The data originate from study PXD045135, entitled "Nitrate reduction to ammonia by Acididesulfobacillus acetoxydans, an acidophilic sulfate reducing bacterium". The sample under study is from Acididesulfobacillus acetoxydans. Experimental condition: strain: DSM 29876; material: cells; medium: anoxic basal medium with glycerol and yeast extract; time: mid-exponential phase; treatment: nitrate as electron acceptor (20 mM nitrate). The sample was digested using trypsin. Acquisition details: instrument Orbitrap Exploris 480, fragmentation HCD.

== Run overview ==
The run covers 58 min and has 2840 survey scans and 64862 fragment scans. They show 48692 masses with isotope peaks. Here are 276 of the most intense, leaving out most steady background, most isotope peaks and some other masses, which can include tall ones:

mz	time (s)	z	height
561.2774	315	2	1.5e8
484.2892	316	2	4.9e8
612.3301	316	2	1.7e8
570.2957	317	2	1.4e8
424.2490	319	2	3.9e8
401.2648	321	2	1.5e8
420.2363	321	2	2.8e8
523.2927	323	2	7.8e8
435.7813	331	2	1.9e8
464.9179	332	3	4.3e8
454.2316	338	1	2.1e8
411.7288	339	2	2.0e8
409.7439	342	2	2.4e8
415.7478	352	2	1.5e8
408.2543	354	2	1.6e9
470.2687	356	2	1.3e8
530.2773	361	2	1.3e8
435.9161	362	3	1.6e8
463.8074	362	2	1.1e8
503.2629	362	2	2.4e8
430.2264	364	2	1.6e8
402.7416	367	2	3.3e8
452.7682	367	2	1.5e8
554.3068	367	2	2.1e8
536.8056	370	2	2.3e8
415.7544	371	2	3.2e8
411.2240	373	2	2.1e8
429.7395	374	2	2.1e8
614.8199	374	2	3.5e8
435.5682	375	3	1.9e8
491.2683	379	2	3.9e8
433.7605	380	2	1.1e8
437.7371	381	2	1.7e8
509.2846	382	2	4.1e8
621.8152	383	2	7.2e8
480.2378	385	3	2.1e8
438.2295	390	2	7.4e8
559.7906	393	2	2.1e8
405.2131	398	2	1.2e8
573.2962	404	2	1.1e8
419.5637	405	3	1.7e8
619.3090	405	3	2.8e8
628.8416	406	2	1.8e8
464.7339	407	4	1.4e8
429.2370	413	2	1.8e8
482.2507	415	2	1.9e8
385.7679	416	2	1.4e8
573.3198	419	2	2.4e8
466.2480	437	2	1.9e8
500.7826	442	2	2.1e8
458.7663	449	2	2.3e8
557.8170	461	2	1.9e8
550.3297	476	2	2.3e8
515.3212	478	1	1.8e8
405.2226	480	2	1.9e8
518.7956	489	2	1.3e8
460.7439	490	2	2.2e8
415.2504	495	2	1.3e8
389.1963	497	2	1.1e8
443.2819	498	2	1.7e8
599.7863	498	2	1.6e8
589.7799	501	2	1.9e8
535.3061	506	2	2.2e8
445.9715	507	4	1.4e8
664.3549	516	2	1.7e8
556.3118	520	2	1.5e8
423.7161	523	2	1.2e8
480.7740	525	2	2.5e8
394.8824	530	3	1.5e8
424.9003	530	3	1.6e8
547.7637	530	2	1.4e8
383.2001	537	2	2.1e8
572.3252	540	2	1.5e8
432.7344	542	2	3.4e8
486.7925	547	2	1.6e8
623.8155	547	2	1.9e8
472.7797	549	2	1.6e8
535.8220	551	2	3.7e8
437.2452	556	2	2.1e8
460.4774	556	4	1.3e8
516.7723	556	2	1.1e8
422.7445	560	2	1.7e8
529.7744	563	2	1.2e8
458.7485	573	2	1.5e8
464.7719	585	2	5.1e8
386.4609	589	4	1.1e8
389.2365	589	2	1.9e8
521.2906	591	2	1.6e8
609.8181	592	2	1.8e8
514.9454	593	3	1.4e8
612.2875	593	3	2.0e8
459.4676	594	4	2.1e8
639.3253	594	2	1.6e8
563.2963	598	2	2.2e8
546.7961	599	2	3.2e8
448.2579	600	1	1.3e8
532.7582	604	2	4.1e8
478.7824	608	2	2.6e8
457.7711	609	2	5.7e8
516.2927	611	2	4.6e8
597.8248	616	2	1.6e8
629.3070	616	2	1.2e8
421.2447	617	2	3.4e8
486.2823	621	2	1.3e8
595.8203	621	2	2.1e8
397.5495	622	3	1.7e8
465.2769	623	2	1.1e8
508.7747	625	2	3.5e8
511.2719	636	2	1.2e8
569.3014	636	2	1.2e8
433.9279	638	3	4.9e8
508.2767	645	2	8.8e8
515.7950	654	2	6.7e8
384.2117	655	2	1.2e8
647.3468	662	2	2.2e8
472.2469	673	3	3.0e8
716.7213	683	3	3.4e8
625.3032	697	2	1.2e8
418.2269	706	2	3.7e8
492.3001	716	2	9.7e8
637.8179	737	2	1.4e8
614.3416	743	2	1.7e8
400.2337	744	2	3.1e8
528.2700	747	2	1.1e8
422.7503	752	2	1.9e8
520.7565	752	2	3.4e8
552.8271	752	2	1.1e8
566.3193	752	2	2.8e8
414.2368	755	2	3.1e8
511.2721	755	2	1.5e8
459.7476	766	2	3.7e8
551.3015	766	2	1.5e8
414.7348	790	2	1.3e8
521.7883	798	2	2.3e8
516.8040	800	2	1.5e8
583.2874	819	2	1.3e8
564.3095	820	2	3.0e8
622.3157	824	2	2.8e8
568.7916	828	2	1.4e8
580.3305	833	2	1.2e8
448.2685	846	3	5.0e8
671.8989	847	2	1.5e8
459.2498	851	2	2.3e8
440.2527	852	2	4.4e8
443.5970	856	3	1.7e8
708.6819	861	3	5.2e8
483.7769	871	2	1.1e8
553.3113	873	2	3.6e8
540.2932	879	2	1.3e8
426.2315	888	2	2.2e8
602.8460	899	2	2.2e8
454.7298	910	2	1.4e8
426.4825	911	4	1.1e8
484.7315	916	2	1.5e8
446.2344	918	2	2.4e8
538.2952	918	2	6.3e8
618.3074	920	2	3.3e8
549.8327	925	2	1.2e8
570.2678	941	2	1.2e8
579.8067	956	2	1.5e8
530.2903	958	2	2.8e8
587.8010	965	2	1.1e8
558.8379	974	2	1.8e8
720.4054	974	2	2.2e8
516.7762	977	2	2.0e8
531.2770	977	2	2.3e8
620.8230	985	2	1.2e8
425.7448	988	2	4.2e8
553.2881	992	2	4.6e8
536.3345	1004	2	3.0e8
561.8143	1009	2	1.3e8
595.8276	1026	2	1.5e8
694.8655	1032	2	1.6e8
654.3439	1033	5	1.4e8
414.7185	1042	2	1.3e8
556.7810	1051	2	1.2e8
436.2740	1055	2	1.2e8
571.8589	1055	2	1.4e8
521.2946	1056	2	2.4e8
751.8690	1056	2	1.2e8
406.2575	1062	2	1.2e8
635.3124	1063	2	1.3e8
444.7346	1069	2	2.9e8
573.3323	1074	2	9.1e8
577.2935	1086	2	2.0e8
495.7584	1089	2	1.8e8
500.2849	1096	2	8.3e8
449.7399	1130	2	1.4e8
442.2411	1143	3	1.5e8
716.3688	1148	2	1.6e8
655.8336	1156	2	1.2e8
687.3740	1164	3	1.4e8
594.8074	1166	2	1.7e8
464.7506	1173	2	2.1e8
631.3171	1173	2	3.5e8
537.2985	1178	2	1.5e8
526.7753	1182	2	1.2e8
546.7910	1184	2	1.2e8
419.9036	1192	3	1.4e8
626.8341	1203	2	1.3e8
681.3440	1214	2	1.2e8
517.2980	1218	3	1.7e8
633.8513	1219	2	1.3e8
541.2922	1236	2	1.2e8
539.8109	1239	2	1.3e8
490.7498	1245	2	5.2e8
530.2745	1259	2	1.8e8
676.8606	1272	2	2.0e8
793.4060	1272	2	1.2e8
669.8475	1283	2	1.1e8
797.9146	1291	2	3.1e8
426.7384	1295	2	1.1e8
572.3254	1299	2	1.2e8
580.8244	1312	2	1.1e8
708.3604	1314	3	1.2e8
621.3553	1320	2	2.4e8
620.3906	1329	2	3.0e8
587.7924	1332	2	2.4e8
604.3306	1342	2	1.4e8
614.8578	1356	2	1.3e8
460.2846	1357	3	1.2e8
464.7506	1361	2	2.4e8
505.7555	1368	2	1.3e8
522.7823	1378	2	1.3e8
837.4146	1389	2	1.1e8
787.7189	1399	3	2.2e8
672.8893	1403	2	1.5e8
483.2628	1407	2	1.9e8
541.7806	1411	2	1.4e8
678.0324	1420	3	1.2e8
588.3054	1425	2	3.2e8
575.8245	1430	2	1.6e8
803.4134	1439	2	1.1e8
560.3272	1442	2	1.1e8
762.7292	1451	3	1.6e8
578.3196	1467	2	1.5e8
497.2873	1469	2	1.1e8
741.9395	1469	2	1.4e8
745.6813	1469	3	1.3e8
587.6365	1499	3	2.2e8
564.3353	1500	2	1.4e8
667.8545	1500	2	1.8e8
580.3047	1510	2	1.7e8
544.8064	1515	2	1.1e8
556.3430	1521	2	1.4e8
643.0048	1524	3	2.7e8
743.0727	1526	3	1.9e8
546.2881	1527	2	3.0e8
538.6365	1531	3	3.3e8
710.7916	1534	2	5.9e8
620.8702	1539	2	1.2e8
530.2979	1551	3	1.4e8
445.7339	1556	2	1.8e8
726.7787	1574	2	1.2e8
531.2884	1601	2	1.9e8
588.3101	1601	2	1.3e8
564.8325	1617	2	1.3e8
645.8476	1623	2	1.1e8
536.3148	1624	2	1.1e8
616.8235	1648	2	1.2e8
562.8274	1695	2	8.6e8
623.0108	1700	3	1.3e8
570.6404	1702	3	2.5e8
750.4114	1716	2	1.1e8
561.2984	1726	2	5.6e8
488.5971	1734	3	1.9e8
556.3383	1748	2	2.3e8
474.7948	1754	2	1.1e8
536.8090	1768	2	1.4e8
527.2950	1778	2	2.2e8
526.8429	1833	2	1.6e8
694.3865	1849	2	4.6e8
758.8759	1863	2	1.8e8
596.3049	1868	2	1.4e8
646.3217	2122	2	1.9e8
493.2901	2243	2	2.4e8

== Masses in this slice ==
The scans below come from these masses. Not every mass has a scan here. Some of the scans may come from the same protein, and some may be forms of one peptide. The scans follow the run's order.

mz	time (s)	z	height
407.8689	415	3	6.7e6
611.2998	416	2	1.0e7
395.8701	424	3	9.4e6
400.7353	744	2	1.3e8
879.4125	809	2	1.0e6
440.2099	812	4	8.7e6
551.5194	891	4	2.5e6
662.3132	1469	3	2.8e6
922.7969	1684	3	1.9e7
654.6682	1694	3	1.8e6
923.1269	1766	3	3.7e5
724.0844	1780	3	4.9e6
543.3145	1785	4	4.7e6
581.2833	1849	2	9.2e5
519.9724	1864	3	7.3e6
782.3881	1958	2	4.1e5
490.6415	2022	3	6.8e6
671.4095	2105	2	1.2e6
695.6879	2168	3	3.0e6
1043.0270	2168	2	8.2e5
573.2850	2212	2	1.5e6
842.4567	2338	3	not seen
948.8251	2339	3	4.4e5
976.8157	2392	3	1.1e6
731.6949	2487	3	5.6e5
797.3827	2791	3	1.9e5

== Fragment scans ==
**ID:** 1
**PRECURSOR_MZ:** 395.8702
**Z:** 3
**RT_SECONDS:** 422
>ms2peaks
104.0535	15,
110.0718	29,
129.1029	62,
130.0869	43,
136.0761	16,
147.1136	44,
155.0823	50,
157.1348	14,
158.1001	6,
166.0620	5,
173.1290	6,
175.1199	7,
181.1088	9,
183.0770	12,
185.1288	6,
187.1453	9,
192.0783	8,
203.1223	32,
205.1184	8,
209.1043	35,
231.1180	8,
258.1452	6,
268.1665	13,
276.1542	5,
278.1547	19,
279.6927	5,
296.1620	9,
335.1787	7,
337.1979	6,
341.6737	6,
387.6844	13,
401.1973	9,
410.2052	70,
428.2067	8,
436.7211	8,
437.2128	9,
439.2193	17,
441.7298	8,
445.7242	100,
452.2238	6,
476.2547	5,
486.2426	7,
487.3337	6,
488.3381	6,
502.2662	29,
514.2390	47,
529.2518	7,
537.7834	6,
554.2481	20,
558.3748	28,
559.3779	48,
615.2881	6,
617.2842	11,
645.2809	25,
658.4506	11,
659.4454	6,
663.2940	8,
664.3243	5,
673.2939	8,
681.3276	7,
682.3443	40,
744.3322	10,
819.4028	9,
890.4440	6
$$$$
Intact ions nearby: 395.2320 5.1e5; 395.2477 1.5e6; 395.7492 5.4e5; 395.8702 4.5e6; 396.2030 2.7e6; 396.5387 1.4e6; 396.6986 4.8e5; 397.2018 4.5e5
Assignments: 110.07 = imm H; 129.10 = y1-H2O; 130.09 = y1-NH3; 136.08 = imm Y; 147.11 = y1; 155.08 = a2; 157.13 = internal AI-CO; 181.11 = internal AH-CO; 183.08 = b2; 185.13 = internal AI; 209.10 = internal AH; 258.15 = y2-H2O; 268.17 = a3; 276.15 = y2; 278.15 = b3-H2O; 296.16 = b3; 335.18 = y8(3+); 337.20 = internal AHK; 341.67 = y5(2+); 401.20 = y6-H2O(2+); 410.21 = y6(2+); 436.72 = y7-H2O(2+); 437.21 = y7-NH3(2+); 439.22 = y3; 445.72 = y7(2+); 452.22 = internal AHKD; 502.27 = y8(2+); 537.78 = y9(2+); 554.25 = y4; 682.34 = y5; 819.40 = y6; 890.44 = y7
Best match: (-17.03)-QAIAHKDYEK
ID confidence: secure
Not ruled out: none

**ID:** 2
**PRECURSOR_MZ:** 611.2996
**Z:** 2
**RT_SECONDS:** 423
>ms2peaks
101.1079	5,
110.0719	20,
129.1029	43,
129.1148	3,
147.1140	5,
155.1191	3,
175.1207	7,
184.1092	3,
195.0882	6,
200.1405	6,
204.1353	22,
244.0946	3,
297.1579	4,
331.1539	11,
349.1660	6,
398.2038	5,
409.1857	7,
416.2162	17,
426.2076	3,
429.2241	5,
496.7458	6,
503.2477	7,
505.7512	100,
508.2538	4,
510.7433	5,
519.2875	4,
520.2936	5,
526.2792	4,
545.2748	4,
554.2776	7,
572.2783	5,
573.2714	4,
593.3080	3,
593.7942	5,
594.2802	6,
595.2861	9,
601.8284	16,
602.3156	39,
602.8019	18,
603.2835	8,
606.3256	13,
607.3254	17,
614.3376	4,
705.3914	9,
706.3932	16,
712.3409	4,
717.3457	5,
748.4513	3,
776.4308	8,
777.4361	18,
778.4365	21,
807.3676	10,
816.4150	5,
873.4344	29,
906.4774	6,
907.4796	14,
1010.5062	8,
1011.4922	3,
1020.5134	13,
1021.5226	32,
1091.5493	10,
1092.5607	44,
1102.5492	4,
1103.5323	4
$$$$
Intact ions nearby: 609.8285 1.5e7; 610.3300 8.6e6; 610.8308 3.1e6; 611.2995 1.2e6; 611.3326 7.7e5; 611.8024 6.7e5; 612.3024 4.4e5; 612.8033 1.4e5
Assignments: 101.11 = imm K; 110.07 = imm H; 129.10 = y1-H2O; 147.11 = y1; 184.11 = a2; 195.09 = internal HG; 204.14 = y2; 331.15 = b3-H2O; 349.17 = b3; 398.20 = y4-H2O; 409.19 = internal HGVD; 416.22 = y4; 496.75 = y10-H2O(2+); 503.25 = y5; 505.75 = y10(2+); 545.27 = y11-H2O(2+); 554.28 = y11(2+); 602.32 = y6; 717.35 = y7; 816.42 = y8; 873.43 = y9
Best match: NPHGVDVSPDGK
ID confidence: secure
Not ruled out: none
Probable second peptide in the scan: KANEAVSGLSSR/2 at m/z 609.83, with 175.12 = y1; 200.14 = b2; 519.29 = y5; 606.33 = y6; 705.39 = y7; 776.43 = y8

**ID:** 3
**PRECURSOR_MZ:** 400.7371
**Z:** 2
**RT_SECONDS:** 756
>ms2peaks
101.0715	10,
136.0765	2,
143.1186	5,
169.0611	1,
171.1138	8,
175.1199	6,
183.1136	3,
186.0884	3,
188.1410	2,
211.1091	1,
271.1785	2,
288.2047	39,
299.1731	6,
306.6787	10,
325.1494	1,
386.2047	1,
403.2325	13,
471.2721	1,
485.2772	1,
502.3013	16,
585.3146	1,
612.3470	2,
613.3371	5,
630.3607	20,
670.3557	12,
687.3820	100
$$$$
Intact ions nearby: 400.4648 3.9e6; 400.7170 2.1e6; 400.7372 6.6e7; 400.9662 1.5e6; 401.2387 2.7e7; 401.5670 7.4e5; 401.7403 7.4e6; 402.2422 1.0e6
Assignments: 101.07 = imm Q; 143.12 = a2; 171.11 = b2; 175.12 = y1; 186.09 = internal GQ; 271.18 = a3; 288.20 = y2; 299.17 = b3; 306.68 = y5-H2O(2+); 386.20 = y3-NH3; 403.23 = y3; 485.28 = y4-NH3; 502.30 = y4; 612.35 = y5-H2O; 613.34 = y5-NH3; 630.36 = y5; 670.36 = y6-NH3; 687.38 = y6
Best match: IGQVDLR
ID confidence: secure
Not ruled out: none

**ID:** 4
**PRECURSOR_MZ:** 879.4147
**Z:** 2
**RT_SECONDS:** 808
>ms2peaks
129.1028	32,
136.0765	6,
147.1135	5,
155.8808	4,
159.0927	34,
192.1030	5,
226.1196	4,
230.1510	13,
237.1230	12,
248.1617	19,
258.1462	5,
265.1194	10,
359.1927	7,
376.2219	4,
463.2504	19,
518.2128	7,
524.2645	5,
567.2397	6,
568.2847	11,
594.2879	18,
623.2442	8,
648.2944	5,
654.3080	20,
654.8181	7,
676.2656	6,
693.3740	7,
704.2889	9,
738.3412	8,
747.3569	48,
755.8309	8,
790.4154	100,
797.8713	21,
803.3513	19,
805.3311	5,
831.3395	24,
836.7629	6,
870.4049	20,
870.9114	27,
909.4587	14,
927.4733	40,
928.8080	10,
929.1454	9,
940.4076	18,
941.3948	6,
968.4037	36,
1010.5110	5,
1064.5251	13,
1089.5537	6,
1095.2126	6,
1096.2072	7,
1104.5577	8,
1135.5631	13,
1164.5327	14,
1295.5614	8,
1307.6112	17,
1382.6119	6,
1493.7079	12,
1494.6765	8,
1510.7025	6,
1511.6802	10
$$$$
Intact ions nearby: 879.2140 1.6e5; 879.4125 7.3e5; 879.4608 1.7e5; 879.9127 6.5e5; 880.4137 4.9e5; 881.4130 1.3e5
Assignments: 129.10 = y1-H2O; 136.08 = imm Y; 147.11 = y1; 159.09 = imm W; 230.15 = y2-H2O; 237.12 = a2; 248.16 = y2; 265.12 = b2; 359.19 = y3-NH3; 376.22 = y3; 463.25 = y4; 524.26 = y9-NH3(2+); 568.28 = y10(2+); 594.29 = y5; 623.24 = b5; 648.29 = b11(2+); 654.31 = y12(2+); 676.27 = b6-H2O; 738.34 = y13-H2O(2+); 747.36 = y13(2+); 755.83 = b13(2+); 790.42 = y7; 797.87 = y14(2+); 803.35 = a7; 831.34 = b7; 870.40 = parent-H2O(2+); 870.91 = parent-H2O(2+) isotope; 909.46 = y8-H2O; 927.47 = y8; 940.41 = a8; 968.40 = b8; 1064.53 = y9; 1135.56 = y10; 1164.53 = b10; 1295.56 = b11; 1307.61 = y12; 1382.61 = b12; 1493.71 = y13
Best match: YTWGDAHHPVMSQTK
ID confidence: secure
Not ruled out: none

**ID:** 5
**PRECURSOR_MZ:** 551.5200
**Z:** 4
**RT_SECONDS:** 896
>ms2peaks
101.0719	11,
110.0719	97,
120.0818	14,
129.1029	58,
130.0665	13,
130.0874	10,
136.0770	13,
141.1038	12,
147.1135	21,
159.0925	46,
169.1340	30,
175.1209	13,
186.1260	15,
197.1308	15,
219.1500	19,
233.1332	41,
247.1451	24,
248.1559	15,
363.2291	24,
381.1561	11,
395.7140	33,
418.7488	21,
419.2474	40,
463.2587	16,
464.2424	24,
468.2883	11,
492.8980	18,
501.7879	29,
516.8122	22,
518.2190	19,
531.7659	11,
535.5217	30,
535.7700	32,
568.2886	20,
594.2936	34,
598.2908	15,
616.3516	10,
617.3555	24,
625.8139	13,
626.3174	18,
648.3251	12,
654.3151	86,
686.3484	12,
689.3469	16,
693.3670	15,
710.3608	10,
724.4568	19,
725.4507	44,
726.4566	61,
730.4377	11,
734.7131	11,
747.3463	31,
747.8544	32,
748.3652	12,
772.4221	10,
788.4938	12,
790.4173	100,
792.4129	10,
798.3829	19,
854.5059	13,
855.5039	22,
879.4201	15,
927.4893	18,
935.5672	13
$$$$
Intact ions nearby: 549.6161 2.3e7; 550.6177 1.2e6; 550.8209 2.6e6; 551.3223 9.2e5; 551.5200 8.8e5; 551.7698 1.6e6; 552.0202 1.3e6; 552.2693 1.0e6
Compared with scan 4, this peptide measures about 445.24 Da heavier. Shared peaks include scan 4's y2, y4, y5, y7, y8, y10(2+), y12(2+) and y13(2+). Shifted by that mass: scan 4's b2 to 710.36 (b6 here).
Assignments: 101.07 = imm Q; 110.07 = imm H; 129.10 = y1-H2O; 130.09 = y1-NH3; 136.08 = imm Y; 147.11 = y1; 159.09 = imm W; 186.13 = internal GK; 197.13 = b2-CH4SO; 233.13 = a2; 248.16 = y2; 381.16 = internal GDAH; 395.71 = y7(2+); 463.26 = y4; 464.24 = y8(2+); 535.52 = parent-CH4SO(4+); 535.77 = parent-CH4SO(4+) isotope; 568.29 = y10(2+); 594.29 = y5; 625.81 = y11(2+); 626.32 = y11(2+) isotope; 648.33 = y17(3+); 654.32 = y12(2+); 693.37 = y6; 710.36 = b6; 747.35 = y13(2+); 747.85 = y13(2+) isotope; 772.42 = y7-H2O; 790.42 = y7; 879.42 = y15(2+); 927.49 = y8
Best match: M(+15.99)LGKYTWGDAHHPVMSQTK
ID confidence: secure
Not ruled out: none

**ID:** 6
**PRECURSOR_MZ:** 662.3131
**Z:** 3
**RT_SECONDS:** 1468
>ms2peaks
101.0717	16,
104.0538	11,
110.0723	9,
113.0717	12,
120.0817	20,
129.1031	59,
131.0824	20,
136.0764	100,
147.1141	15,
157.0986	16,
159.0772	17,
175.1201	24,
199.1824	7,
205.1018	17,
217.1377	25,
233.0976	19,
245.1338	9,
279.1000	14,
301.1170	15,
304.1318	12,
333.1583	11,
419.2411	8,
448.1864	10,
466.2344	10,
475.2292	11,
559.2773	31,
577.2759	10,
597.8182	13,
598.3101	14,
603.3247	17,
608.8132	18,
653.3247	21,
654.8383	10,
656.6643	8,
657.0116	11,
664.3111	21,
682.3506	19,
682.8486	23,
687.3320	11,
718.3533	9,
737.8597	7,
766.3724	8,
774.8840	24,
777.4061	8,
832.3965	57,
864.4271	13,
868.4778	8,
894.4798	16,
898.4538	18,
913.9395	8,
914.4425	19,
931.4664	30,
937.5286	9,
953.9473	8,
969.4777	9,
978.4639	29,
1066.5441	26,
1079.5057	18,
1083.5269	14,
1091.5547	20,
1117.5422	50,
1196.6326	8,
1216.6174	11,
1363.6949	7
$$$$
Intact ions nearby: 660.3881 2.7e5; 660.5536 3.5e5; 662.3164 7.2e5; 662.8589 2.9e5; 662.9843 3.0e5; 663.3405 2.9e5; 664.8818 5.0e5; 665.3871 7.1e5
Assignments: 101.07 = imm Q; 120.08 = imm F; 131.08 = a2; 136.08 = imm Y; 159.08 = b2; 175.12 = y1; 279.10 = internal YD; 301.12 = internal DGQ; 304.13 = b3-H2O; 333.16 = internal GQF; 448.19 = internal DGQF; 466.23 = y8(2+); 475.23 = y4; 559.28 = y9(2+); 603.32 = y5; 608.81 = y10(2+); 682.35 = y11(2+); 682.85 = y11(2+) isotope; 718.35 = y6; 737.86 = y12-NH3(2+); 766.37 = y13-NH3(2+); 774.88 = y13(2+); 832.40 = y7; 913.94 = y15(2+); 914.44 = y8-NH3; 931.47 = y8; 1117.54 = y9; 1216.62 = y10; 1363.69 = y11
Best match: GTYDGQFVWVNDKANDR
ID confidence: secure
Not ruled out: none

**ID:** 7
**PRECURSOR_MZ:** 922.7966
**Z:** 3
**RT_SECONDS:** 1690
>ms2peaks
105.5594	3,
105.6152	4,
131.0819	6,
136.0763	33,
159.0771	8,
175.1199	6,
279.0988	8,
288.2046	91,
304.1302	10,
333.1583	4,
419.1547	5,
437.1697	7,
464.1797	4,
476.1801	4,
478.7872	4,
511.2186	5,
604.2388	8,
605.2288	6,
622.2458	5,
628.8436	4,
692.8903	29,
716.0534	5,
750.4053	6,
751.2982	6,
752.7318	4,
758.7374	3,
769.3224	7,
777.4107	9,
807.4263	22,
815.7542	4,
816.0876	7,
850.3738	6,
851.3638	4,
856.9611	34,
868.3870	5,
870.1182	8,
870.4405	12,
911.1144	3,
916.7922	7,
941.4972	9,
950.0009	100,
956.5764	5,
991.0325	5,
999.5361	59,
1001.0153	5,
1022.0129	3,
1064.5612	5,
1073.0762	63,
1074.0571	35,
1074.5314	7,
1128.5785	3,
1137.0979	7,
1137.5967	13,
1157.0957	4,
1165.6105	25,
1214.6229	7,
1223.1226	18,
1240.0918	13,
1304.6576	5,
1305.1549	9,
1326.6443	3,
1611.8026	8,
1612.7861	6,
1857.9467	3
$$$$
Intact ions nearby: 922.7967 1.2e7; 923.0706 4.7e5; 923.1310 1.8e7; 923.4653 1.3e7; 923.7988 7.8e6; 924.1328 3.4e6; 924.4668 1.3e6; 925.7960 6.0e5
Against scan 6, this peptide measures about 781.45 Da heavier. Recurring here: that scan's b2 and y1. Moved by the same mass, divided by the ion's charge: scan 6's y8(2+) to 856.96 (y15(2+) here), y9(2+) to 950.00 (y16(2+) here), y10(2+) to 999.54 (y17(2+) here), y11(2+) to 1073.08 (y18(2+) here), y13(2+) to 1165.61 (y20(2+) here).
Assignments: 131.08 = a2; 136.08 = imm Y; 159.08 = b2; 175.12 = y1; 279.10 = internal YD; 288.20 = y2; 304.13 = b3-H2O; 333.16 = internal GQF; 419.15 = b4-H2O; 437.17 = b4; 464.18 = internal YDGQ; 476.18 = b5-H2O; 478.79 = y8(2+); 604.24 = b6-H2O; 605.23 = b6-NH3; 622.25 = b6; 628.84 = y11(2+); 692.89 = y12(2+); 750.41 = y13(2+); 769.32 = b7; 807.43 = y14(2+); 815.75 = y21(3+); 816.09 = y21(3+) isotope; 850.37 = b8-H2O; 851.36 = b8-NH3; 856.96 = y15(2+); 868.39 = b8; 916.79 = parent-H2O(3+); 950.00 = y16(2+); 956.58 = y8; 999.54 = y17(2+); 1064.56 = y18-NH3(2+); 1073.08 = y18(2+); 1128.58 = y19-NH3(2+); 1137.10 = y19(2+); 1137.60 = y19(2+) isotope; 1157.10 = y20-NH3(2+); 1165.61 = y20(2+); 1223.12 = y21(2+); 1240.09 = b22(2+); 1304.66 = y22(2+); 1305.15 = y22(2+) isotope
Best match: GTYDGQFVWVNDKANDRIGQVDLR
ID confidence: secure
Not ruled out: none

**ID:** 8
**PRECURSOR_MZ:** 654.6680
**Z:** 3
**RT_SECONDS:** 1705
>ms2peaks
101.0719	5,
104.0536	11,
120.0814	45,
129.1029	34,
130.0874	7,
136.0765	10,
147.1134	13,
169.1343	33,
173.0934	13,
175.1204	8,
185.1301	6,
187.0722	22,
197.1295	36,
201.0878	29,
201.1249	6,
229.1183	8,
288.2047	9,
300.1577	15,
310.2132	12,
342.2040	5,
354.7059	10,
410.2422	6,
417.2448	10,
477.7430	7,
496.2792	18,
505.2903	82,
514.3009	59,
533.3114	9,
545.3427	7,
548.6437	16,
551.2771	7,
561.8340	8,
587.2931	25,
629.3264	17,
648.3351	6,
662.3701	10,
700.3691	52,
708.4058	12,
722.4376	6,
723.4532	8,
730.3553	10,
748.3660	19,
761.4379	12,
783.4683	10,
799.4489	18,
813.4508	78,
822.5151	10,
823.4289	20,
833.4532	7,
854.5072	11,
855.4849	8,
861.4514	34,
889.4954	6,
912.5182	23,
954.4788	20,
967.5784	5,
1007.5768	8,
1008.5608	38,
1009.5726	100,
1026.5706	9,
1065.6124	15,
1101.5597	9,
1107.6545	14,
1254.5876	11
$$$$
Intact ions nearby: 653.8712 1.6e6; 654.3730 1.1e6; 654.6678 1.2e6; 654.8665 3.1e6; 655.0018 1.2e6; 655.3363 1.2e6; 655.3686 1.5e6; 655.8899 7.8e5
Assignments: 101.07 = imm Q; 104.05 = imm M; 120.08 = imm F; 129.10 = y1-H2O; 130.09 = y1-NH3; 136.08 = imm Y; 147.11 = y1; 354.71 = y6(2+); 417.24 = y4; 477.74 = y8(2+); 545.34 = y5; 551.28 = y9(2+); 708.41 = y6; 730.36 = b6-H2O; 748.37 = b6; 823.43 = y7; 833.45 = a7; 861.45 = b7; 954.48 = y8; 1101.56 = y9; 1254.59 = b10
Best match: FDRDLTLFMDYKAAQK
ID confidence: secure
Not ruled out: none

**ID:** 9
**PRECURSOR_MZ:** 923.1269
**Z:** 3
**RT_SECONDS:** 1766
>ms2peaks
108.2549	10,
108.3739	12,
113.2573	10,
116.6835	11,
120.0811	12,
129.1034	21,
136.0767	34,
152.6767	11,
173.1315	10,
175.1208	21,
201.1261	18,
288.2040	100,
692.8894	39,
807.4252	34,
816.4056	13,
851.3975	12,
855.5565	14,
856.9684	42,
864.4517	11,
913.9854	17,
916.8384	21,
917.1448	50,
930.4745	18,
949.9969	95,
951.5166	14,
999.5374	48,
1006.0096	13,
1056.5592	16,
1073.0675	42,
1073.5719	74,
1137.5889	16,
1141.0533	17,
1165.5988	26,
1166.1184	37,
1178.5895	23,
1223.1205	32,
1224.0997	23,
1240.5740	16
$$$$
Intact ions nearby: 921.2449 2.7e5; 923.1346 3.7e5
Assignments: 120.08 = imm F; 136.08 = imm Y; 175.12 = y1; 288.20 = y2; 692.89 = y12(2+); 807.43 = y14(2+); 856.97 = y15(2+); 950.00 = y16(2+); 999.54 = y17(2+); 1073.07 = y18(2+); 1073.57 = y18(2+) isotope; 1165.60 = y20(2+); 1223.12 = y21(2+)
Best match: GTYDGQFVWVNDKANDRIGQVDLR picked at isotope +1
ID confidence: uncertain
Not ruled out: GTYDGQ(+0.98)FVWVNDKANDRIGQVDLR [outside chance]
A deamidated peptide is hard to tell from a heavier isotope of the unmodified one.

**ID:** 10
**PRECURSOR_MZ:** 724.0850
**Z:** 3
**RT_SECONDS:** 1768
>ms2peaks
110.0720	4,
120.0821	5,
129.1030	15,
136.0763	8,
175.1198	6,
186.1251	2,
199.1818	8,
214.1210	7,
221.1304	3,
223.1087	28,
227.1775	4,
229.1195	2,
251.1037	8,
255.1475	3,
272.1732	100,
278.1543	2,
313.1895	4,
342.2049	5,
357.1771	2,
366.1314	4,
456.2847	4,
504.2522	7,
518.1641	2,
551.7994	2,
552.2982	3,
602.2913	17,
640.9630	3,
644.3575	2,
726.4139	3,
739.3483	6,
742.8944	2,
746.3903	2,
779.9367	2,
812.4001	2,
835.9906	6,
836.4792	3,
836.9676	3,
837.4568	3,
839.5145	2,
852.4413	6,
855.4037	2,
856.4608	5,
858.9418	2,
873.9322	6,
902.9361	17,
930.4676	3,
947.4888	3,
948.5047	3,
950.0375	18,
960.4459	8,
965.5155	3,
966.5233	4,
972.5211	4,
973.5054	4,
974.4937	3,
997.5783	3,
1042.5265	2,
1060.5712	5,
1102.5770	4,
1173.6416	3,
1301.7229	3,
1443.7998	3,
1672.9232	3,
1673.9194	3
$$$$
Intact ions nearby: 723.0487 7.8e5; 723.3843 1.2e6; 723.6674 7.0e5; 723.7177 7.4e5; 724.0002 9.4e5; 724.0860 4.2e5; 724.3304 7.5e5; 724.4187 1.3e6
Assignments: 136.08 = imm Y; 175.12 = y1; 186.13 = internal GK; 199.18 = a2; 227.18 = b2; 229.12 = internal ID; 255.15 = y2-NH3; 272.17 = y2; 342.20 = b3; 357.18 = internal IDAG; 456.28 = internal KVID; 644.36 = b12(2+); 835.99 = b16(2+); 930.47 = b9-NH3; 947.49 = b9; 950.04 = b18(2+); 972.52 = y18(2+); 997.58 = y9; 1060.57 = b10; 1173.64 = b11; 1443.80 = b14
Best match: LIDAGKYDAIINGVKVIDPR
ID confidence: secure
Not ruled out: none

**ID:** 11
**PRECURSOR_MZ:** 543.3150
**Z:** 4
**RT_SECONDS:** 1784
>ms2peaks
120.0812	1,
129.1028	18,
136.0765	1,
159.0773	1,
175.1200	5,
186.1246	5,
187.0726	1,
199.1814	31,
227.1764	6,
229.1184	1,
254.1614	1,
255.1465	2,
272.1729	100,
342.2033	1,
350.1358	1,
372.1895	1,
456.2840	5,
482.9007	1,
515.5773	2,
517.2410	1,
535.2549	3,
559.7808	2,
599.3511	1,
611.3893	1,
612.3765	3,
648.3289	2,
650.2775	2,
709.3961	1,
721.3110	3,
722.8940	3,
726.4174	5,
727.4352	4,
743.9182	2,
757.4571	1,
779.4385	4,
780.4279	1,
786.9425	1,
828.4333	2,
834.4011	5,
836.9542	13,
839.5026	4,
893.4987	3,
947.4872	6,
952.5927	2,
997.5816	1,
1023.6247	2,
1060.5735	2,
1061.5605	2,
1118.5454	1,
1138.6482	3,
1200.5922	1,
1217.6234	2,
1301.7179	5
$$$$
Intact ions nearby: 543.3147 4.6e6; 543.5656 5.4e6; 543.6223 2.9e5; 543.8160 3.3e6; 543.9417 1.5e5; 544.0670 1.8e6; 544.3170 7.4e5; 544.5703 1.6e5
The same neutral mass as scan 10, at another charge and at about the same time. Recurring here: scan 10's b2, b3, b9, b10, y1, y2 and y9.
Assignments: 136.08 = imm Y; 159.08 = internal DA-CO; 175.12 = y1; 186.12 = internal GK; 187.07 = internal DA; 199.18 = a2; 227.18 = b2; 229.12 = internal ID; 254.16 = y2-H2O; 255.15 = y2-NH3; 272.17 = y2; 342.20 = b3; 350.14 = internal YDA; 372.19 = internal DAGK; 456.28 = internal KVID; 599.35 = y5; 612.38 = y11(2+); 786.94 = y14(2+); 947.49 = b9; 997.58 = y9; 1060.57 = b10
Best match: LIDAGKYDAIINGVKVIDPR
ID confidence: secure
Not ruled out: none

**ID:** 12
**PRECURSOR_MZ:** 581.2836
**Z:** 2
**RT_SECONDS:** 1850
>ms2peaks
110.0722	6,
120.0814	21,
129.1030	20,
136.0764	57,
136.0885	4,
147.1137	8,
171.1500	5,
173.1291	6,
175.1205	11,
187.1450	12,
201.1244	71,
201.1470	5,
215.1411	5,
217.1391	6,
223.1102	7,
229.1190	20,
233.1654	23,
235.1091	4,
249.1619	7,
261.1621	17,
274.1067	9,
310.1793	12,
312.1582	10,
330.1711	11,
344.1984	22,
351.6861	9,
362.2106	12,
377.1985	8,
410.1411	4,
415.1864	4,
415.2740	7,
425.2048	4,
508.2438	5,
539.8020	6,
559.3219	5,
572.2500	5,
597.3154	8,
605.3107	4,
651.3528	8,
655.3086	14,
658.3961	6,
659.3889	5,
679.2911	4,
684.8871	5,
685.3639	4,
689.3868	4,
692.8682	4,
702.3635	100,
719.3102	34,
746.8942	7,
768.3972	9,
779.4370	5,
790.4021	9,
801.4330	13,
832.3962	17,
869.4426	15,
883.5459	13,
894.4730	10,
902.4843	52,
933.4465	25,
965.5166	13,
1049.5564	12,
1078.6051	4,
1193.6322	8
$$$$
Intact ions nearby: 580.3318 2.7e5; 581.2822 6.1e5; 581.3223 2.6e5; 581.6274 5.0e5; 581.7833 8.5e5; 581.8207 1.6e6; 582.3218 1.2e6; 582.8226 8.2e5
Assignments: 120.08 = imm F; 129.10 = y1-H2O; 136.08 = imm Y; 147.11 = y1; 201.12 = a2; 229.12 = b2; 310.18 = y2; 312.16 = b3-H2O; 330.17 = b3; 410.14 = internal FM(+15.99)D; 425.20 = y3; 508.24 = y4-CH4SO; 572.25 = y4; 655.31 = y5-CH4SO; 719.31 = y5; 768.40 = y6-CH4SO; 832.40 = y6; 869.44 = y7-CH4SO; 933.45 = y7
Best match: DLTLFM(+15.99)DYK
ID confidence: secure
Not ruled out: none
Probable second peptide in the scan: IFTVPLDMAR/2 at m/z 581.82, with 175.12 = y1; 261.16 = b2; 362.21 = b3; 377.20 = y3; 605.31 = y5; 702.36 = y6; 801.43 = y7; 902.48 = y8; 1049.56 = y9

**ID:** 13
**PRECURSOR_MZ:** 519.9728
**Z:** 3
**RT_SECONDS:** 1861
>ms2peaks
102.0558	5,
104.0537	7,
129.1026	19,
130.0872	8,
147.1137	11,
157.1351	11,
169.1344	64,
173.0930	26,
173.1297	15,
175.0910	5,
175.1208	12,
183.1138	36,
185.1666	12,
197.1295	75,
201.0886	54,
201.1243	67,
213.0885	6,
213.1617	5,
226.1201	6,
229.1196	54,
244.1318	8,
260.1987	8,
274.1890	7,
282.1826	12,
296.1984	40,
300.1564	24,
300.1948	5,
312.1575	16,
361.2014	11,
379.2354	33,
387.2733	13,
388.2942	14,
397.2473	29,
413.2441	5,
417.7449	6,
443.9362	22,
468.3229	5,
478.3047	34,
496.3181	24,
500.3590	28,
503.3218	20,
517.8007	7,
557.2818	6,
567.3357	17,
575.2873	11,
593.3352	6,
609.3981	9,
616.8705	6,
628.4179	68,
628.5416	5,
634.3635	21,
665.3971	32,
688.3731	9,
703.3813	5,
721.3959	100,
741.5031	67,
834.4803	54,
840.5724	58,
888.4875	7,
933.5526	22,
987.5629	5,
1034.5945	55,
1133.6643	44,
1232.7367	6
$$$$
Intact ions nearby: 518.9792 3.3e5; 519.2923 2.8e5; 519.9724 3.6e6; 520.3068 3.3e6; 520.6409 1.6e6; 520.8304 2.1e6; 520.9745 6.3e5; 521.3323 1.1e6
Assignments: 104.05 = imm M; 129.10 = y1-H2O; 130.09 = y1-NH3; 147.11 = y1; 201.12 = a2; 229.12 = b2; 260.20 = y2; 282.18 = internal VVT-H2O; 296.20 = internal PVV; 300.19 = internal VVT; 312.16 = internal DPV; 361.20 = y6(2+); 388.29 = y3; 397.25 = internal PVVT; 417.74 = y7(2+); 443.94 = y12(3+); 496.32 = internal PVVTV; 503.32 = y4; 517.80 = y9(2+); 567.34 = y10(2+); 609.40 = internal PVVTVI; 616.87 = y11(2+); 634.36 = y5; 665.40 = y12(2+); 703.38 = y6-H2O; 721.40 = y6; 834.48 = y7; 933.55 = y8; 1034.59 = y9; 1133.66 = y10; 1232.74 = y11
Best match: LDPVVTVISMDKLK
ID confidence: secure
Not ruled out: none
Probable second peptide in the scan: AEVLQILVR/2 at m/z 520.83, with 175.12 = y1; 201.09 = b2; 274.19 = y2; 300.16 = b3; 387.27 = y3; 413.24 = b4; 500.36 = y4; 628.42 = y5; 741.50 = y6; 840.57 = y7

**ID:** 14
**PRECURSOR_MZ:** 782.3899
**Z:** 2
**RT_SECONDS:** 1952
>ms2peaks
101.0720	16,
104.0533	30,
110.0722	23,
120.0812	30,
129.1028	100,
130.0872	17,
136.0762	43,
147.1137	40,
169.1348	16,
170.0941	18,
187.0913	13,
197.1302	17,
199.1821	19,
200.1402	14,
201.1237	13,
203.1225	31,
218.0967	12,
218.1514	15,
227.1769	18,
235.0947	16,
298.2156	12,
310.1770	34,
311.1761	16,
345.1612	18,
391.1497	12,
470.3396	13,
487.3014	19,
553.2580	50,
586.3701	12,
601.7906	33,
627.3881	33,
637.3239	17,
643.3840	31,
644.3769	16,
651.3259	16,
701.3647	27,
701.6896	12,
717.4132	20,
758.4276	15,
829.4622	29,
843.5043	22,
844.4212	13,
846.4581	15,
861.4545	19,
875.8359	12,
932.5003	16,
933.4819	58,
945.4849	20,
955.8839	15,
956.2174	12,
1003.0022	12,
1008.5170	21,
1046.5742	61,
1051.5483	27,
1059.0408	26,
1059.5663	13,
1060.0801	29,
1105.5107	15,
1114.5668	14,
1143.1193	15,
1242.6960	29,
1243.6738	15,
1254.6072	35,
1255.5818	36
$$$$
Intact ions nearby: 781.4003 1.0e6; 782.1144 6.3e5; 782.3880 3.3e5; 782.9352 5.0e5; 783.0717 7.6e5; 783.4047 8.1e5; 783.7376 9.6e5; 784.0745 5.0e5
Relative to scan 8, the neutral mass is about 398.22 Da lighter. The peaks in common include that scan's b7, b10 and y1.
Assignments: 104.05 = imm M; 120.08 = imm F; 129.10 = y1-H2O; 130.09 = y1-NH3; 136.08 = imm Y; 147.11 = y1; 310.18 = y2; 651.33 = y10(2+); 844.42 = b7-NH3; 861.45 = b7; 1008.52 = b8; 1254.61 = b10
Best match: FDRDLTLFMDYK
ID confidence: probable
Not ruled out: none
Probable second peptide in the scan: MVNIAMHGHNPVLSEMVVAAAR/3 at m/z 783.07, with 345.16 = b3; 487.30 = y5; 586.37 = y6; 717.41 = y7; 846.46 = y8; 933.48 = y9; 1046.57 = y10; 1105.51 = b10; 1242.70 = y12

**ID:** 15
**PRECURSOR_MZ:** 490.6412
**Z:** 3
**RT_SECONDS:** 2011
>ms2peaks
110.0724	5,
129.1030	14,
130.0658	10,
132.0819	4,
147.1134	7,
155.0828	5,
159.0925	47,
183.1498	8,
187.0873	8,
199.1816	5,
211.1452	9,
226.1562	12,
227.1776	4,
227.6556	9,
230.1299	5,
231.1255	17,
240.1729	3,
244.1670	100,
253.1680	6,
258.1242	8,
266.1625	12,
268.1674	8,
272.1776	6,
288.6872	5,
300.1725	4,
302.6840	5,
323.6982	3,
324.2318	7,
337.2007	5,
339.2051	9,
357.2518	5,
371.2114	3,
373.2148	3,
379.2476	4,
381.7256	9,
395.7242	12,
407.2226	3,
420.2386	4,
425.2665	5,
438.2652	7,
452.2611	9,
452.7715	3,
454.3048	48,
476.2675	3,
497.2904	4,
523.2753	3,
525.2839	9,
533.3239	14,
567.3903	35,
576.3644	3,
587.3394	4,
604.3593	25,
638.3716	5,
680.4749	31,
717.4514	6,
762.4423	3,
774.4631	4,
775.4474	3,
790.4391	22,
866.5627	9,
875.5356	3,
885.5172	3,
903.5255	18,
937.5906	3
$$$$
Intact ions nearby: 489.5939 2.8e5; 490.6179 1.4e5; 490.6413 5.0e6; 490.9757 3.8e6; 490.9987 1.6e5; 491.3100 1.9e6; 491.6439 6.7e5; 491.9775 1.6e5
Assignments: 110.07 = imm H; 129.10 = y1-H2O; 147.11 = y1; 155.08 = internal PG; 159.09 = imm W; 183.15 = internal LP-CO; 199.18 = internal LL-CO; 211.15 = internal LP; 226.16 = y2-H2O; 227.18 = internal LL; 227.66 = y4(2+); 230.13 = internal AW-CO; 244.17 = y2; 258.12 = internal AW; 266.16 = b2; 268.17 = internal PGI; 272.18 = internal WL-CO; 300.17 = internal WL; 302.68 = b6(2+); 324.23 = internal LLP; 339.21 = internal PGIA; 357.25 = y3; 371.21 = internal IAW; 395.72 = b7(2+); 420.24 = b4; 425.27 = y7-NH3(2+); 454.30 = y4; 525.28 = internal PGIAW; 533.32 = b5; 567.39 = y5; 576.36 = a6; 587.34 = b6-NH3; 604.36 = b6; 638.37 = internal PGIAWL; 680.47 = y6; 762.44 = a7; 790.44 = b7; 866.56 = y7; 875.54 = a8; 885.52 = b8-H2O; 903.53 = b8; 937.59 = y8
Best match: KHPGIAWLLPIPK
ID confidence: secure
Not ruled out: none

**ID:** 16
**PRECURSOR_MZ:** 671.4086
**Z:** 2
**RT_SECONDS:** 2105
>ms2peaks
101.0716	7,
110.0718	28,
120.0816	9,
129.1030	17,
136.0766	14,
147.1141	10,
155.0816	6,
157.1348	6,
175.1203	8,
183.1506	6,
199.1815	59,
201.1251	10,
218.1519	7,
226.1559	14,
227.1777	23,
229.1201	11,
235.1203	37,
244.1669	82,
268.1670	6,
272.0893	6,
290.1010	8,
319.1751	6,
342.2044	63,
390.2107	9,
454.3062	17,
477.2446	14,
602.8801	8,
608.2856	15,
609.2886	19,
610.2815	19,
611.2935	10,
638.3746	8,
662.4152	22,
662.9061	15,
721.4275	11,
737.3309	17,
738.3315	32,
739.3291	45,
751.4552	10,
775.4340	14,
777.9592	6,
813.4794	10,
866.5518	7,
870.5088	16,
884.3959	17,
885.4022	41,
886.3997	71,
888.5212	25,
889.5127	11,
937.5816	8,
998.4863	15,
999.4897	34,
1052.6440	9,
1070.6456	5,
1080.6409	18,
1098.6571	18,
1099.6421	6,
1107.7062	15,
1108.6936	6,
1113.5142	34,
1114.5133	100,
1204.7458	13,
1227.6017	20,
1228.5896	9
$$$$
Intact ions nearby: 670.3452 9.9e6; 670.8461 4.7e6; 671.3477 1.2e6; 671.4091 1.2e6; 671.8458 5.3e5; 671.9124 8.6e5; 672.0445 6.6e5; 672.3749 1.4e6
Against scan 15, this peptide measures about 128.10 Da lighter. Recurring here: scan 15's y1, y2, y4, y7 and y8. Shifted by that mass: scan 15's b8 to 775.43 (b7 here).
Assignments: 110.07 = imm H; 129.10 = y1-H2O; 147.11 = y1; 226.16 = y2-H2O; 235.12 = b2; 244.17 = y2; 268.17 = internal PGI; 454.31 = y4; 602.88 = y11(2+); 638.37 = internal PGIAWL; 662.42 = parent-H2O(2+); 662.91 = parent-NH3(2+); 775.43 = b7; 866.55 = y7; 870.51 = b8-H2O; 888.52 = b8; 937.58 = y8; 1080.64 = b10-H2O; 1098.66 = b10; 1107.71 = y10; 1204.75 = y11
Best match: HPGIAWLLPIPK
ID confidence: secure
Not ruled out: none
Probable second peptide in the scan: ILDLFEMSAGSR/2 at m/z 669.84, with 175.12 = y1; 227.18 = b2; 319.18 = y3; 342.20 = b3; 390.21 = y4; 477.24 = y5; 608.29 = y6; 737.33 = y7; 884.40 = y8

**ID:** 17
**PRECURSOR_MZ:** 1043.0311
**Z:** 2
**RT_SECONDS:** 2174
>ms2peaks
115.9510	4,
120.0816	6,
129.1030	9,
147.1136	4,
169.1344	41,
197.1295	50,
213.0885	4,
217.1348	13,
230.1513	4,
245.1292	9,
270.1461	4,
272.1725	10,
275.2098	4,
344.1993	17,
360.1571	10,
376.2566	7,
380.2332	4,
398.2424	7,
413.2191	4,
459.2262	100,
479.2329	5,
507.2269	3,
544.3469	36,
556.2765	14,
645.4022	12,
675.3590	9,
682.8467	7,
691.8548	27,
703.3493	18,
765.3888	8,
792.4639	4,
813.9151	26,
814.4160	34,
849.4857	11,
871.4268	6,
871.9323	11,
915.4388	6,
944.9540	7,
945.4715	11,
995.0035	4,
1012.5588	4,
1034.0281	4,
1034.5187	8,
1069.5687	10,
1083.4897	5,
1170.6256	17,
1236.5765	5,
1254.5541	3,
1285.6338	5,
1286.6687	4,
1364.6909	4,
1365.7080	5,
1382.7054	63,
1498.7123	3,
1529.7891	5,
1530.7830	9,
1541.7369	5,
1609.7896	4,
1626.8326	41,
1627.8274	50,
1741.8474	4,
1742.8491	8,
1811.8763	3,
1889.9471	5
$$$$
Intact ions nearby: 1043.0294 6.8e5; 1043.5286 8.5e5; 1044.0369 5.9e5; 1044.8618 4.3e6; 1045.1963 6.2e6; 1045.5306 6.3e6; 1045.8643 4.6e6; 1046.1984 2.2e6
Assignments: 120.08 = imm F; 129.10 = y1-H2O; 147.11 = y1; 169.13 = a2; 197.13 = b2; 213.09 = internal DP; 217.13 = internal PF-CO; 230.15 = internal TK; 245.13 = internal PF; 270.15 = internal TPA; 275.21 = y2; 344.20 = b3; 360.16 = internal FDP; 376.26 = y3; 398.24 = internal PATK; 459.23 = b4; 507.23 = internal FDPF; 544.35 = y5; 556.28 = b5; 645.40 = y6; 682.85 = y13-H2O(2+); 691.85 = y13(2+); 703.35 = b6; 765.39 = y14(2+); 792.46 = y7; 813.92 = y15(2+); 814.42 = y15(2+) isotope; 849.49 = y8; 871.43 = y16(2+); 871.93 = y16(2+) isotope; 915.44 = b8; 944.95 = y17(2+); 1012.56 = y9; 1034.03 = parent-H2O(2+); 1034.52 = parent-NH3(2+); 1069.57 = y10; 1170.63 = y11; 1236.58 = b11; 1285.63 = y12; 1364.69 = y13-H2O; 1382.71 = y13; 1529.79 = y14; 1530.78 = y14 isotope; 1609.79 = y15-NH3; 1626.83 = y15; 1627.83 = y15 isotope; 1741.85 = y16; 1742.85 = y16 isotope
Best match: PVFDPFPDTGYGFTPATKK
ID confidence: secure
Not ruled out: none

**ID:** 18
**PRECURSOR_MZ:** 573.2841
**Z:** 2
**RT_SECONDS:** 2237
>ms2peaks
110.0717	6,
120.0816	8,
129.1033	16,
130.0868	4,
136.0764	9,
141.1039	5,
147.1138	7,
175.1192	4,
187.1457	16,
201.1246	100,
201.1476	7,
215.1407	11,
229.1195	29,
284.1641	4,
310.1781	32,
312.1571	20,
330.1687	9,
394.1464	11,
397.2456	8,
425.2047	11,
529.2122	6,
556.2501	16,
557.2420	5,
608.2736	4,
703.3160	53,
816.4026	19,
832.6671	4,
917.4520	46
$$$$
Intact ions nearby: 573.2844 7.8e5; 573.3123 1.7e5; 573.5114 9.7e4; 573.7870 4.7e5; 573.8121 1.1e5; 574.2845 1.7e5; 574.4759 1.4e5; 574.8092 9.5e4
Against scan 12, the neutral mass is about 16.00 Da lighter. The peaks in common include scan 12's b2, b3, y1, y2 and y3. Shifted by that mass: scan 12's y4 to 556.25, y5 to 703.32, y6 to 816.40, y7 to 917.45.
Assignments: 120.08 = imm F; 129.10 = y1-H2O; 130.09 = y1-NH3; 136.08 = imm Y; 147.11 = y1; 187.15 = internal LT-CO; 201.12 = a2; 215.14 = internal LT; 229.12 = b2; 310.18 = y2; 312.16 = b3-H2O; 330.17 = b3; 394.15 = internal FMD; 425.20 = y3; 556.25 = y4; 703.32 = y5; 816.40 = y6; 917.45 = y7
Best match: DLTLFMDYK
ID confidence: secure
Not ruled out: none

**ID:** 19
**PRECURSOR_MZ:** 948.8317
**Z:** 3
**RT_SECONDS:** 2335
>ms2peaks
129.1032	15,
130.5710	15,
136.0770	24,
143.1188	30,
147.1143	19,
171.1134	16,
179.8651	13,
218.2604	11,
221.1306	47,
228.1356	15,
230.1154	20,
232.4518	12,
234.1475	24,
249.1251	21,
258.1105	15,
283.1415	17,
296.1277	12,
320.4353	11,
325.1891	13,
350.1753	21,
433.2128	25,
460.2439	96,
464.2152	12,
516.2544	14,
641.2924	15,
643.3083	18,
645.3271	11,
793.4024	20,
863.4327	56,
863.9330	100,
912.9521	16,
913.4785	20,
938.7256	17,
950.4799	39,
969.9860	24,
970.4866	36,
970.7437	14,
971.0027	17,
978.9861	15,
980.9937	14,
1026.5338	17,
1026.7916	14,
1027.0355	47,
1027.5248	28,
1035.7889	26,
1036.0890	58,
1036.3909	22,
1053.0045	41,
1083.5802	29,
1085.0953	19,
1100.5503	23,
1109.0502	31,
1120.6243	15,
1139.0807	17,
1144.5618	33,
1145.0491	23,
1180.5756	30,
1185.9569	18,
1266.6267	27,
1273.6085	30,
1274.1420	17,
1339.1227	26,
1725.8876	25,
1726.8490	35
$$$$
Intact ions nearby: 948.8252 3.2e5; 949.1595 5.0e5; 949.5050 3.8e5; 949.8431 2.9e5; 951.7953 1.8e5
Assignments: 129.10 = y1-H2O; 147.11 = y1; 221.13 = a2; 234.15 = y2; 249.13 = b2; 325.19 = internal PNL; 350.18 = b3; 433.21 = b4-H2O; 460.24 = y4; 793.40 = b7; 863.43 = y16(2+); 863.93 = y16(2+) isotope; 912.95 = y17(2+); 969.99 = y18(2+); 970.49 = y18(2+) isotope; 1026.53 = y19(2+); 1085.10 = b20(2+); 1100.55 = y10; 1725.89 = y16
Best match: TFTTTQILNVPNLMGLHSLSTDPESK
ID confidence: probable
Not ruled out: none

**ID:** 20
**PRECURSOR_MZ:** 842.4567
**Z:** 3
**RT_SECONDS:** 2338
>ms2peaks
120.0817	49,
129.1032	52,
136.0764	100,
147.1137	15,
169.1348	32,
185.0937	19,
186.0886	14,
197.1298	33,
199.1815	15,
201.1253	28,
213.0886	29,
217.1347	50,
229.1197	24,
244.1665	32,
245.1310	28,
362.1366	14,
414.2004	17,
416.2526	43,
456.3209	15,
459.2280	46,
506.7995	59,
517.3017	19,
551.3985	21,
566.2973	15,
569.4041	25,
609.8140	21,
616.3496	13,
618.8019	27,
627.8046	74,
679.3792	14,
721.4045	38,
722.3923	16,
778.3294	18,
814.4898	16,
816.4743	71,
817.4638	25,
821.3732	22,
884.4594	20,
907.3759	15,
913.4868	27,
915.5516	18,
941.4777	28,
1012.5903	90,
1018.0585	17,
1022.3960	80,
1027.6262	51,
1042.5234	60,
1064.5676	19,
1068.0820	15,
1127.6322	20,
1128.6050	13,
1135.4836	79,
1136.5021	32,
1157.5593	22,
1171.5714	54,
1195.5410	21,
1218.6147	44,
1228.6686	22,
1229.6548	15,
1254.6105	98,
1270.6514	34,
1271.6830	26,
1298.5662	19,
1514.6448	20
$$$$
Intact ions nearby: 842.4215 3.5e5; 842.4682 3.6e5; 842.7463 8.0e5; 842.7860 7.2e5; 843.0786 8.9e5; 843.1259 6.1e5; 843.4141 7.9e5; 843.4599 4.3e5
Assignments: 120.08 = imm F; 129.10 = y1-H2O; 136.08 = imm Y; 147.11 = y1; 169.13 = b3-H2O(2+); 199.18 = a2; 416.25 = y4; 456.32 = b4; 459.23 = internal PVFD; 517.30 = y5; 551.40 = b5-H2O; 569.40 = b5; 618.80 = y12-H2O(2+); 627.80 = y12(2+); 884.46 = y8; 941.48 = y9; 1027.63 = b9; 1042.52 = y10; 1157.56 = y11; 1254.61 = y12
Best match: ILKTIPVFDPFPDTGYGFTPATK
ID confidence: secure
Not ruled out: none
Probable second peptide in the scan: KDEEEFEDIYTDPVSLMQLPK/3 at m/z 842.74, with 244.17 = y2; 616.35 = y5; 778.33 = b6; 816.47 = y7; 907.38 = b7; 1012.59 = y9; 1022.40 = b8; 1135.48 = b9; 1228.67 = y11

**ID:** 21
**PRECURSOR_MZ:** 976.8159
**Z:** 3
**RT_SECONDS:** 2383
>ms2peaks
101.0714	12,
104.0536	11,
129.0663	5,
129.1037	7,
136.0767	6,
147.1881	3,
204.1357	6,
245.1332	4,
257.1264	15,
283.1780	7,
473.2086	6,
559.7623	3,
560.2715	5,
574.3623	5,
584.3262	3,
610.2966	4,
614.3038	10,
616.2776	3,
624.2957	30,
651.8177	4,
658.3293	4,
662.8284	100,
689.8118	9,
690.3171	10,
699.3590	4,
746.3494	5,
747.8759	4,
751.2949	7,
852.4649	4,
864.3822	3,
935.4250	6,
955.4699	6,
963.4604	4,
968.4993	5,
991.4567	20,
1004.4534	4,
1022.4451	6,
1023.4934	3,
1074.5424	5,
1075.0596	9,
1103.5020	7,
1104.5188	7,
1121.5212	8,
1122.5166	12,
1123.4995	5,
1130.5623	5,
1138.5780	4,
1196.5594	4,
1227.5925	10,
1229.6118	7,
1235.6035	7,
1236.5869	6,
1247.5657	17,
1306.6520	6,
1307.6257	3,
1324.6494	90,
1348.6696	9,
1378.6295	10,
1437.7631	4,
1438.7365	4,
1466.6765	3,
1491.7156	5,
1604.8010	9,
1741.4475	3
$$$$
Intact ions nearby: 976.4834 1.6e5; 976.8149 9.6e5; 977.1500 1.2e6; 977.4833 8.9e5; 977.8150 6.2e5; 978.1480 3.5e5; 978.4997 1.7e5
Assignments: 101.07 = a2; 104.05 = imm M; 129.07 = b2; 129.10 = y1-H2O; 136.08 = imm Y; 204.14 = y2; 245.13 = internal ML; 257.13 = b3; 283.18 = internal PGK; 473.21 = internal PPYD; 559.76 = b11(2+); 574.36 = y6; 584.33 = internal PGKMGL; 614.30 = y11(2+); 624.30 = b12(2+); 662.83 = y12(2+); 689.81 = b13(2+); 690.32 = b13(2+) isotope; 746.35 = b14(2+); 751.29 = internal PPYDYD; 852.46 = y8; 955.47 = b10; 1121.52 = y20-NH3(2+); 1130.56 = y10; 1227.59 = y11; 1247.57 = b12; 1306.65 = y12-H2O; 1307.63 = y12-NH3; 1324.65 = y12; 1378.63 = b13; 1491.72 = b14; 1604.80 = b15
Best match: AGQPGKMGLDYEMLLPPYDYDLASVGK
ID confidence: probable
Not ruled out: none

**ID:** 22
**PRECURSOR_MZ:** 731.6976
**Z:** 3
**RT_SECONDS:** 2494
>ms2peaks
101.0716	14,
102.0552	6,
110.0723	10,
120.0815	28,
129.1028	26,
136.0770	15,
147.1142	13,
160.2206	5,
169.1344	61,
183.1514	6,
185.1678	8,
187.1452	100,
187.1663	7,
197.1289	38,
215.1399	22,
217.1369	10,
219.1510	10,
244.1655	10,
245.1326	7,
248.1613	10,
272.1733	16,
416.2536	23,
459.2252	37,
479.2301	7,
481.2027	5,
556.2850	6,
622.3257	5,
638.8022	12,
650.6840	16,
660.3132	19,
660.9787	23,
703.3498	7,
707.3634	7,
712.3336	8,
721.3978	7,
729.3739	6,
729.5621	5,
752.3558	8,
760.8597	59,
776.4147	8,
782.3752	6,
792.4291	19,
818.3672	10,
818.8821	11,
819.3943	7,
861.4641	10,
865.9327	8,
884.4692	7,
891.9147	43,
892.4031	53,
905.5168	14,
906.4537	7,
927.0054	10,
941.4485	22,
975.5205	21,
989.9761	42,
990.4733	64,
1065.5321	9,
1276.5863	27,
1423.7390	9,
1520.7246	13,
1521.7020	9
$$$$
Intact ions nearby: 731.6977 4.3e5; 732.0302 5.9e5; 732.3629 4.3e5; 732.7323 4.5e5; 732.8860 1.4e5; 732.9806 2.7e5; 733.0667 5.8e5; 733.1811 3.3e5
Compared with scan 20, the neutral mass is about 332.28 Da lighter. The peaks in common include scan 20's y1, y4 and y8.
Assignments: 120.08 = imm F; 129.10 = y1-H2O; 136.08 = imm Y; 147.11 = y1; 187.15 = a2; 197.13 = b2-H2O; 215.14 = b2; 217.14 = internal PF-CO; 245.13 = internal PF; 248.16 = y2; 416.25 = y4; 459.23 = internal PVFD; 556.29 = internal PVFDP; 638.80 = y12(2+); 660.31 = y18(3+); 703.35 = internal PVFDPF; 712.33 = y13(2+); 721.40 = y7; 752.36 = y14-NH3(2+); 760.86 = y14(2+); 818.37 = y15(2+); 884.47 = y8; 891.91 = y16(2+); 941.45 = y17(2+); 989.98 = y18(2+); 990.47 = y18(2+) isotope; 1276.59 = y12; 1520.72 = y14
Best match: TIPVFDPFPDTGYGFTPATK with a sodium ion in place of a proton (+21.982 Da) (unlocalised)
ID confidence: probable
Not ruled out: none

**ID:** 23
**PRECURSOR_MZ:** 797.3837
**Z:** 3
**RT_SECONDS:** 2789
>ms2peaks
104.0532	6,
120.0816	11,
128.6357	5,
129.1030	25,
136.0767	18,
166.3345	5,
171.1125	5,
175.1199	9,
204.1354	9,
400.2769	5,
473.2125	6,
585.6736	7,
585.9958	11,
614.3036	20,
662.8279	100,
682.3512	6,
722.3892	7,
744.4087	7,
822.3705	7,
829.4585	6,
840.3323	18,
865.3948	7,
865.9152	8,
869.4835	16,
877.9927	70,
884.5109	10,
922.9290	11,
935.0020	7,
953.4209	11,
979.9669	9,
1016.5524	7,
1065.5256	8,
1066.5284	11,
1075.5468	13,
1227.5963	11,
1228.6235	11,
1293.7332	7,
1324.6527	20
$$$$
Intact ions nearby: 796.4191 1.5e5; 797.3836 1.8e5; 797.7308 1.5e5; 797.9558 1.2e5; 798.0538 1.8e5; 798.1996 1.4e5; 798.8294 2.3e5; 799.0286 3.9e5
Compared with scan 21, this peptide measures about 538.30 Da lighter. Shared peaks include that scan's y2, y11, y11(2+), y12 and y12(2+). Moved by the same mass: that scan's b13 to 840.33 (b7 here), b14 to 953.42 (b8 here).
Assignments: 104.05 = imm M; 129.10 = y1-H2O; 136.08 = imm Y; 171.11 = internal GL; 204.14 = y2; 614.30 = y11(2+); 662.83 = y12(2+); 840.33 = b7; 953.42 = b8; 1227.60 = y11; 1324.65 = y12
Best match: MGLDYEMLLPPYDYDLASVGK
ID confidence: probable
Not ruled out: none

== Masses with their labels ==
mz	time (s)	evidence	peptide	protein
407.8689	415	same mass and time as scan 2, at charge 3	NPHGVDVSPDGK	Cytochrome-c oxidase (A0A8S0WEF1)
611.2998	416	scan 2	NPHGVDVSPDGK	Cytochrome-c oxidase (A0A8S0WEF1)
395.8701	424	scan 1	(-17.03)-QAIAHKDYEK	Cytochrome-c oxidase (A0A8S0WEF1)
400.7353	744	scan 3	IGQVDLR	Cytochrome-c oxidase (A0A8S0WEF1)
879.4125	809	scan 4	YTWGDAHHPVMSQTK	Cytochrome-c oxidase (A0A8S0WEF1)
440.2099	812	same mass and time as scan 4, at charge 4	YTWGDAHHPVMSQTK	Cytochrome-c oxidase (A0A8S0WEF1)
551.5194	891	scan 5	M(+15.99)LGKYTWGDAHHPVMSQTK	Cytochrome-c oxidase (A0A8S0WEF1)
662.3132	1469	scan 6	GTYDGQFVWVNDKANDR	Cytochrome-c oxidase (A0A8S0WEF1)
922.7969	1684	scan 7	GTYDGQFVWVNDKANDRIGQVDLR	Cytochrome-c oxidase (A0A8S0WEF1)
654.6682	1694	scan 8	FDRDLTLFMDYKAAQK	Cytochrome-c oxidase (A0A8S0WEF1)
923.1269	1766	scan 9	GTYDGQFVWVNDKANDRIGQVDLR picked at isotope +1 (uncertain)	Cytochrome-c oxidase (A0A8S0WEF1)
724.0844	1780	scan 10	LIDAGKYDAIINGVKVIDPR	Cytochrome-c oxidase (A0A8S0WEF1)
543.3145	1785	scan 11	LIDAGKYDAIINGVKVIDPR	Cytochrome-c oxidase (A0A8S0WEF1)
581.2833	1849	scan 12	DLTLFM(+15.99)DYK	Cytochrome-c oxidase (A0A8S0WEF1)
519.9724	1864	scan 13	LDPVVTVISMDKLK	Cytochrome-c oxidase (A0A8S0WEF1)
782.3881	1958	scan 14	FDRDLTLFMDYK	Cytochrome-c oxidase (A0A8S0WEF1)
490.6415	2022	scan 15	KHPGIAWLLPIPK	Cytochrome-c oxidase (A0A8S0WEF1)
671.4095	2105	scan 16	HPGIAWLLPIPK	Cytochrome-c oxidase (A0A8S0WEF1)
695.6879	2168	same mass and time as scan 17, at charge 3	PVFDPFPDTGYGFTPATKK	Cytochrome-c oxidase (A0A8S0WEF1)
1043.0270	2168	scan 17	PVFDPFPDTGYGFTPATKK	Cytochrome-c oxidase (A0A8S0WEF1)
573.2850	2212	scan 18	DLTLFMDYK	Cytochrome-c oxidase (A0A8S0WEF1)
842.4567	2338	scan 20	ILKTIPVFDPFPDTGYGFTPATK	Cytochrome-c oxidase (A0A8S0WEF1)
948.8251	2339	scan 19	TFTTTQILNVPNLMGLHSLSTDPESK	Cytochrome-c oxidase (A0A8S0WEF1)
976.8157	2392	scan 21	AGQPGKMGLDYEMLLPPYDYDLASVGK	Cytochrome-c oxidase (A0A8S0WEF1)
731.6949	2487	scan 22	TIPVFDPFPDTGYGFTPATK with a sodium ion in place of a proton (+21.982 Da); the site is not settled	Cytochrome-c oxidase (A0A8S0WEF1)
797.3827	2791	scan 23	MGLDYEMLLPPYDYDLASVGK	Cytochrome-c oxidase (A0A8S0WEF1)

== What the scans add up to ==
- Scans 1, 2, 3, 4, 5, 6, 7, 8, 9, 10, 11, 12, 13, 14, 15, 16, 17, 18, 19, 20, 21, 22 and 23: 20 peptides of Cytochrome-c oxidase (DEACI_0711, A0A8S0WEF1). These scans cover residues 80-172, 217-243, 271-331 and 339-362 of its 627 residues.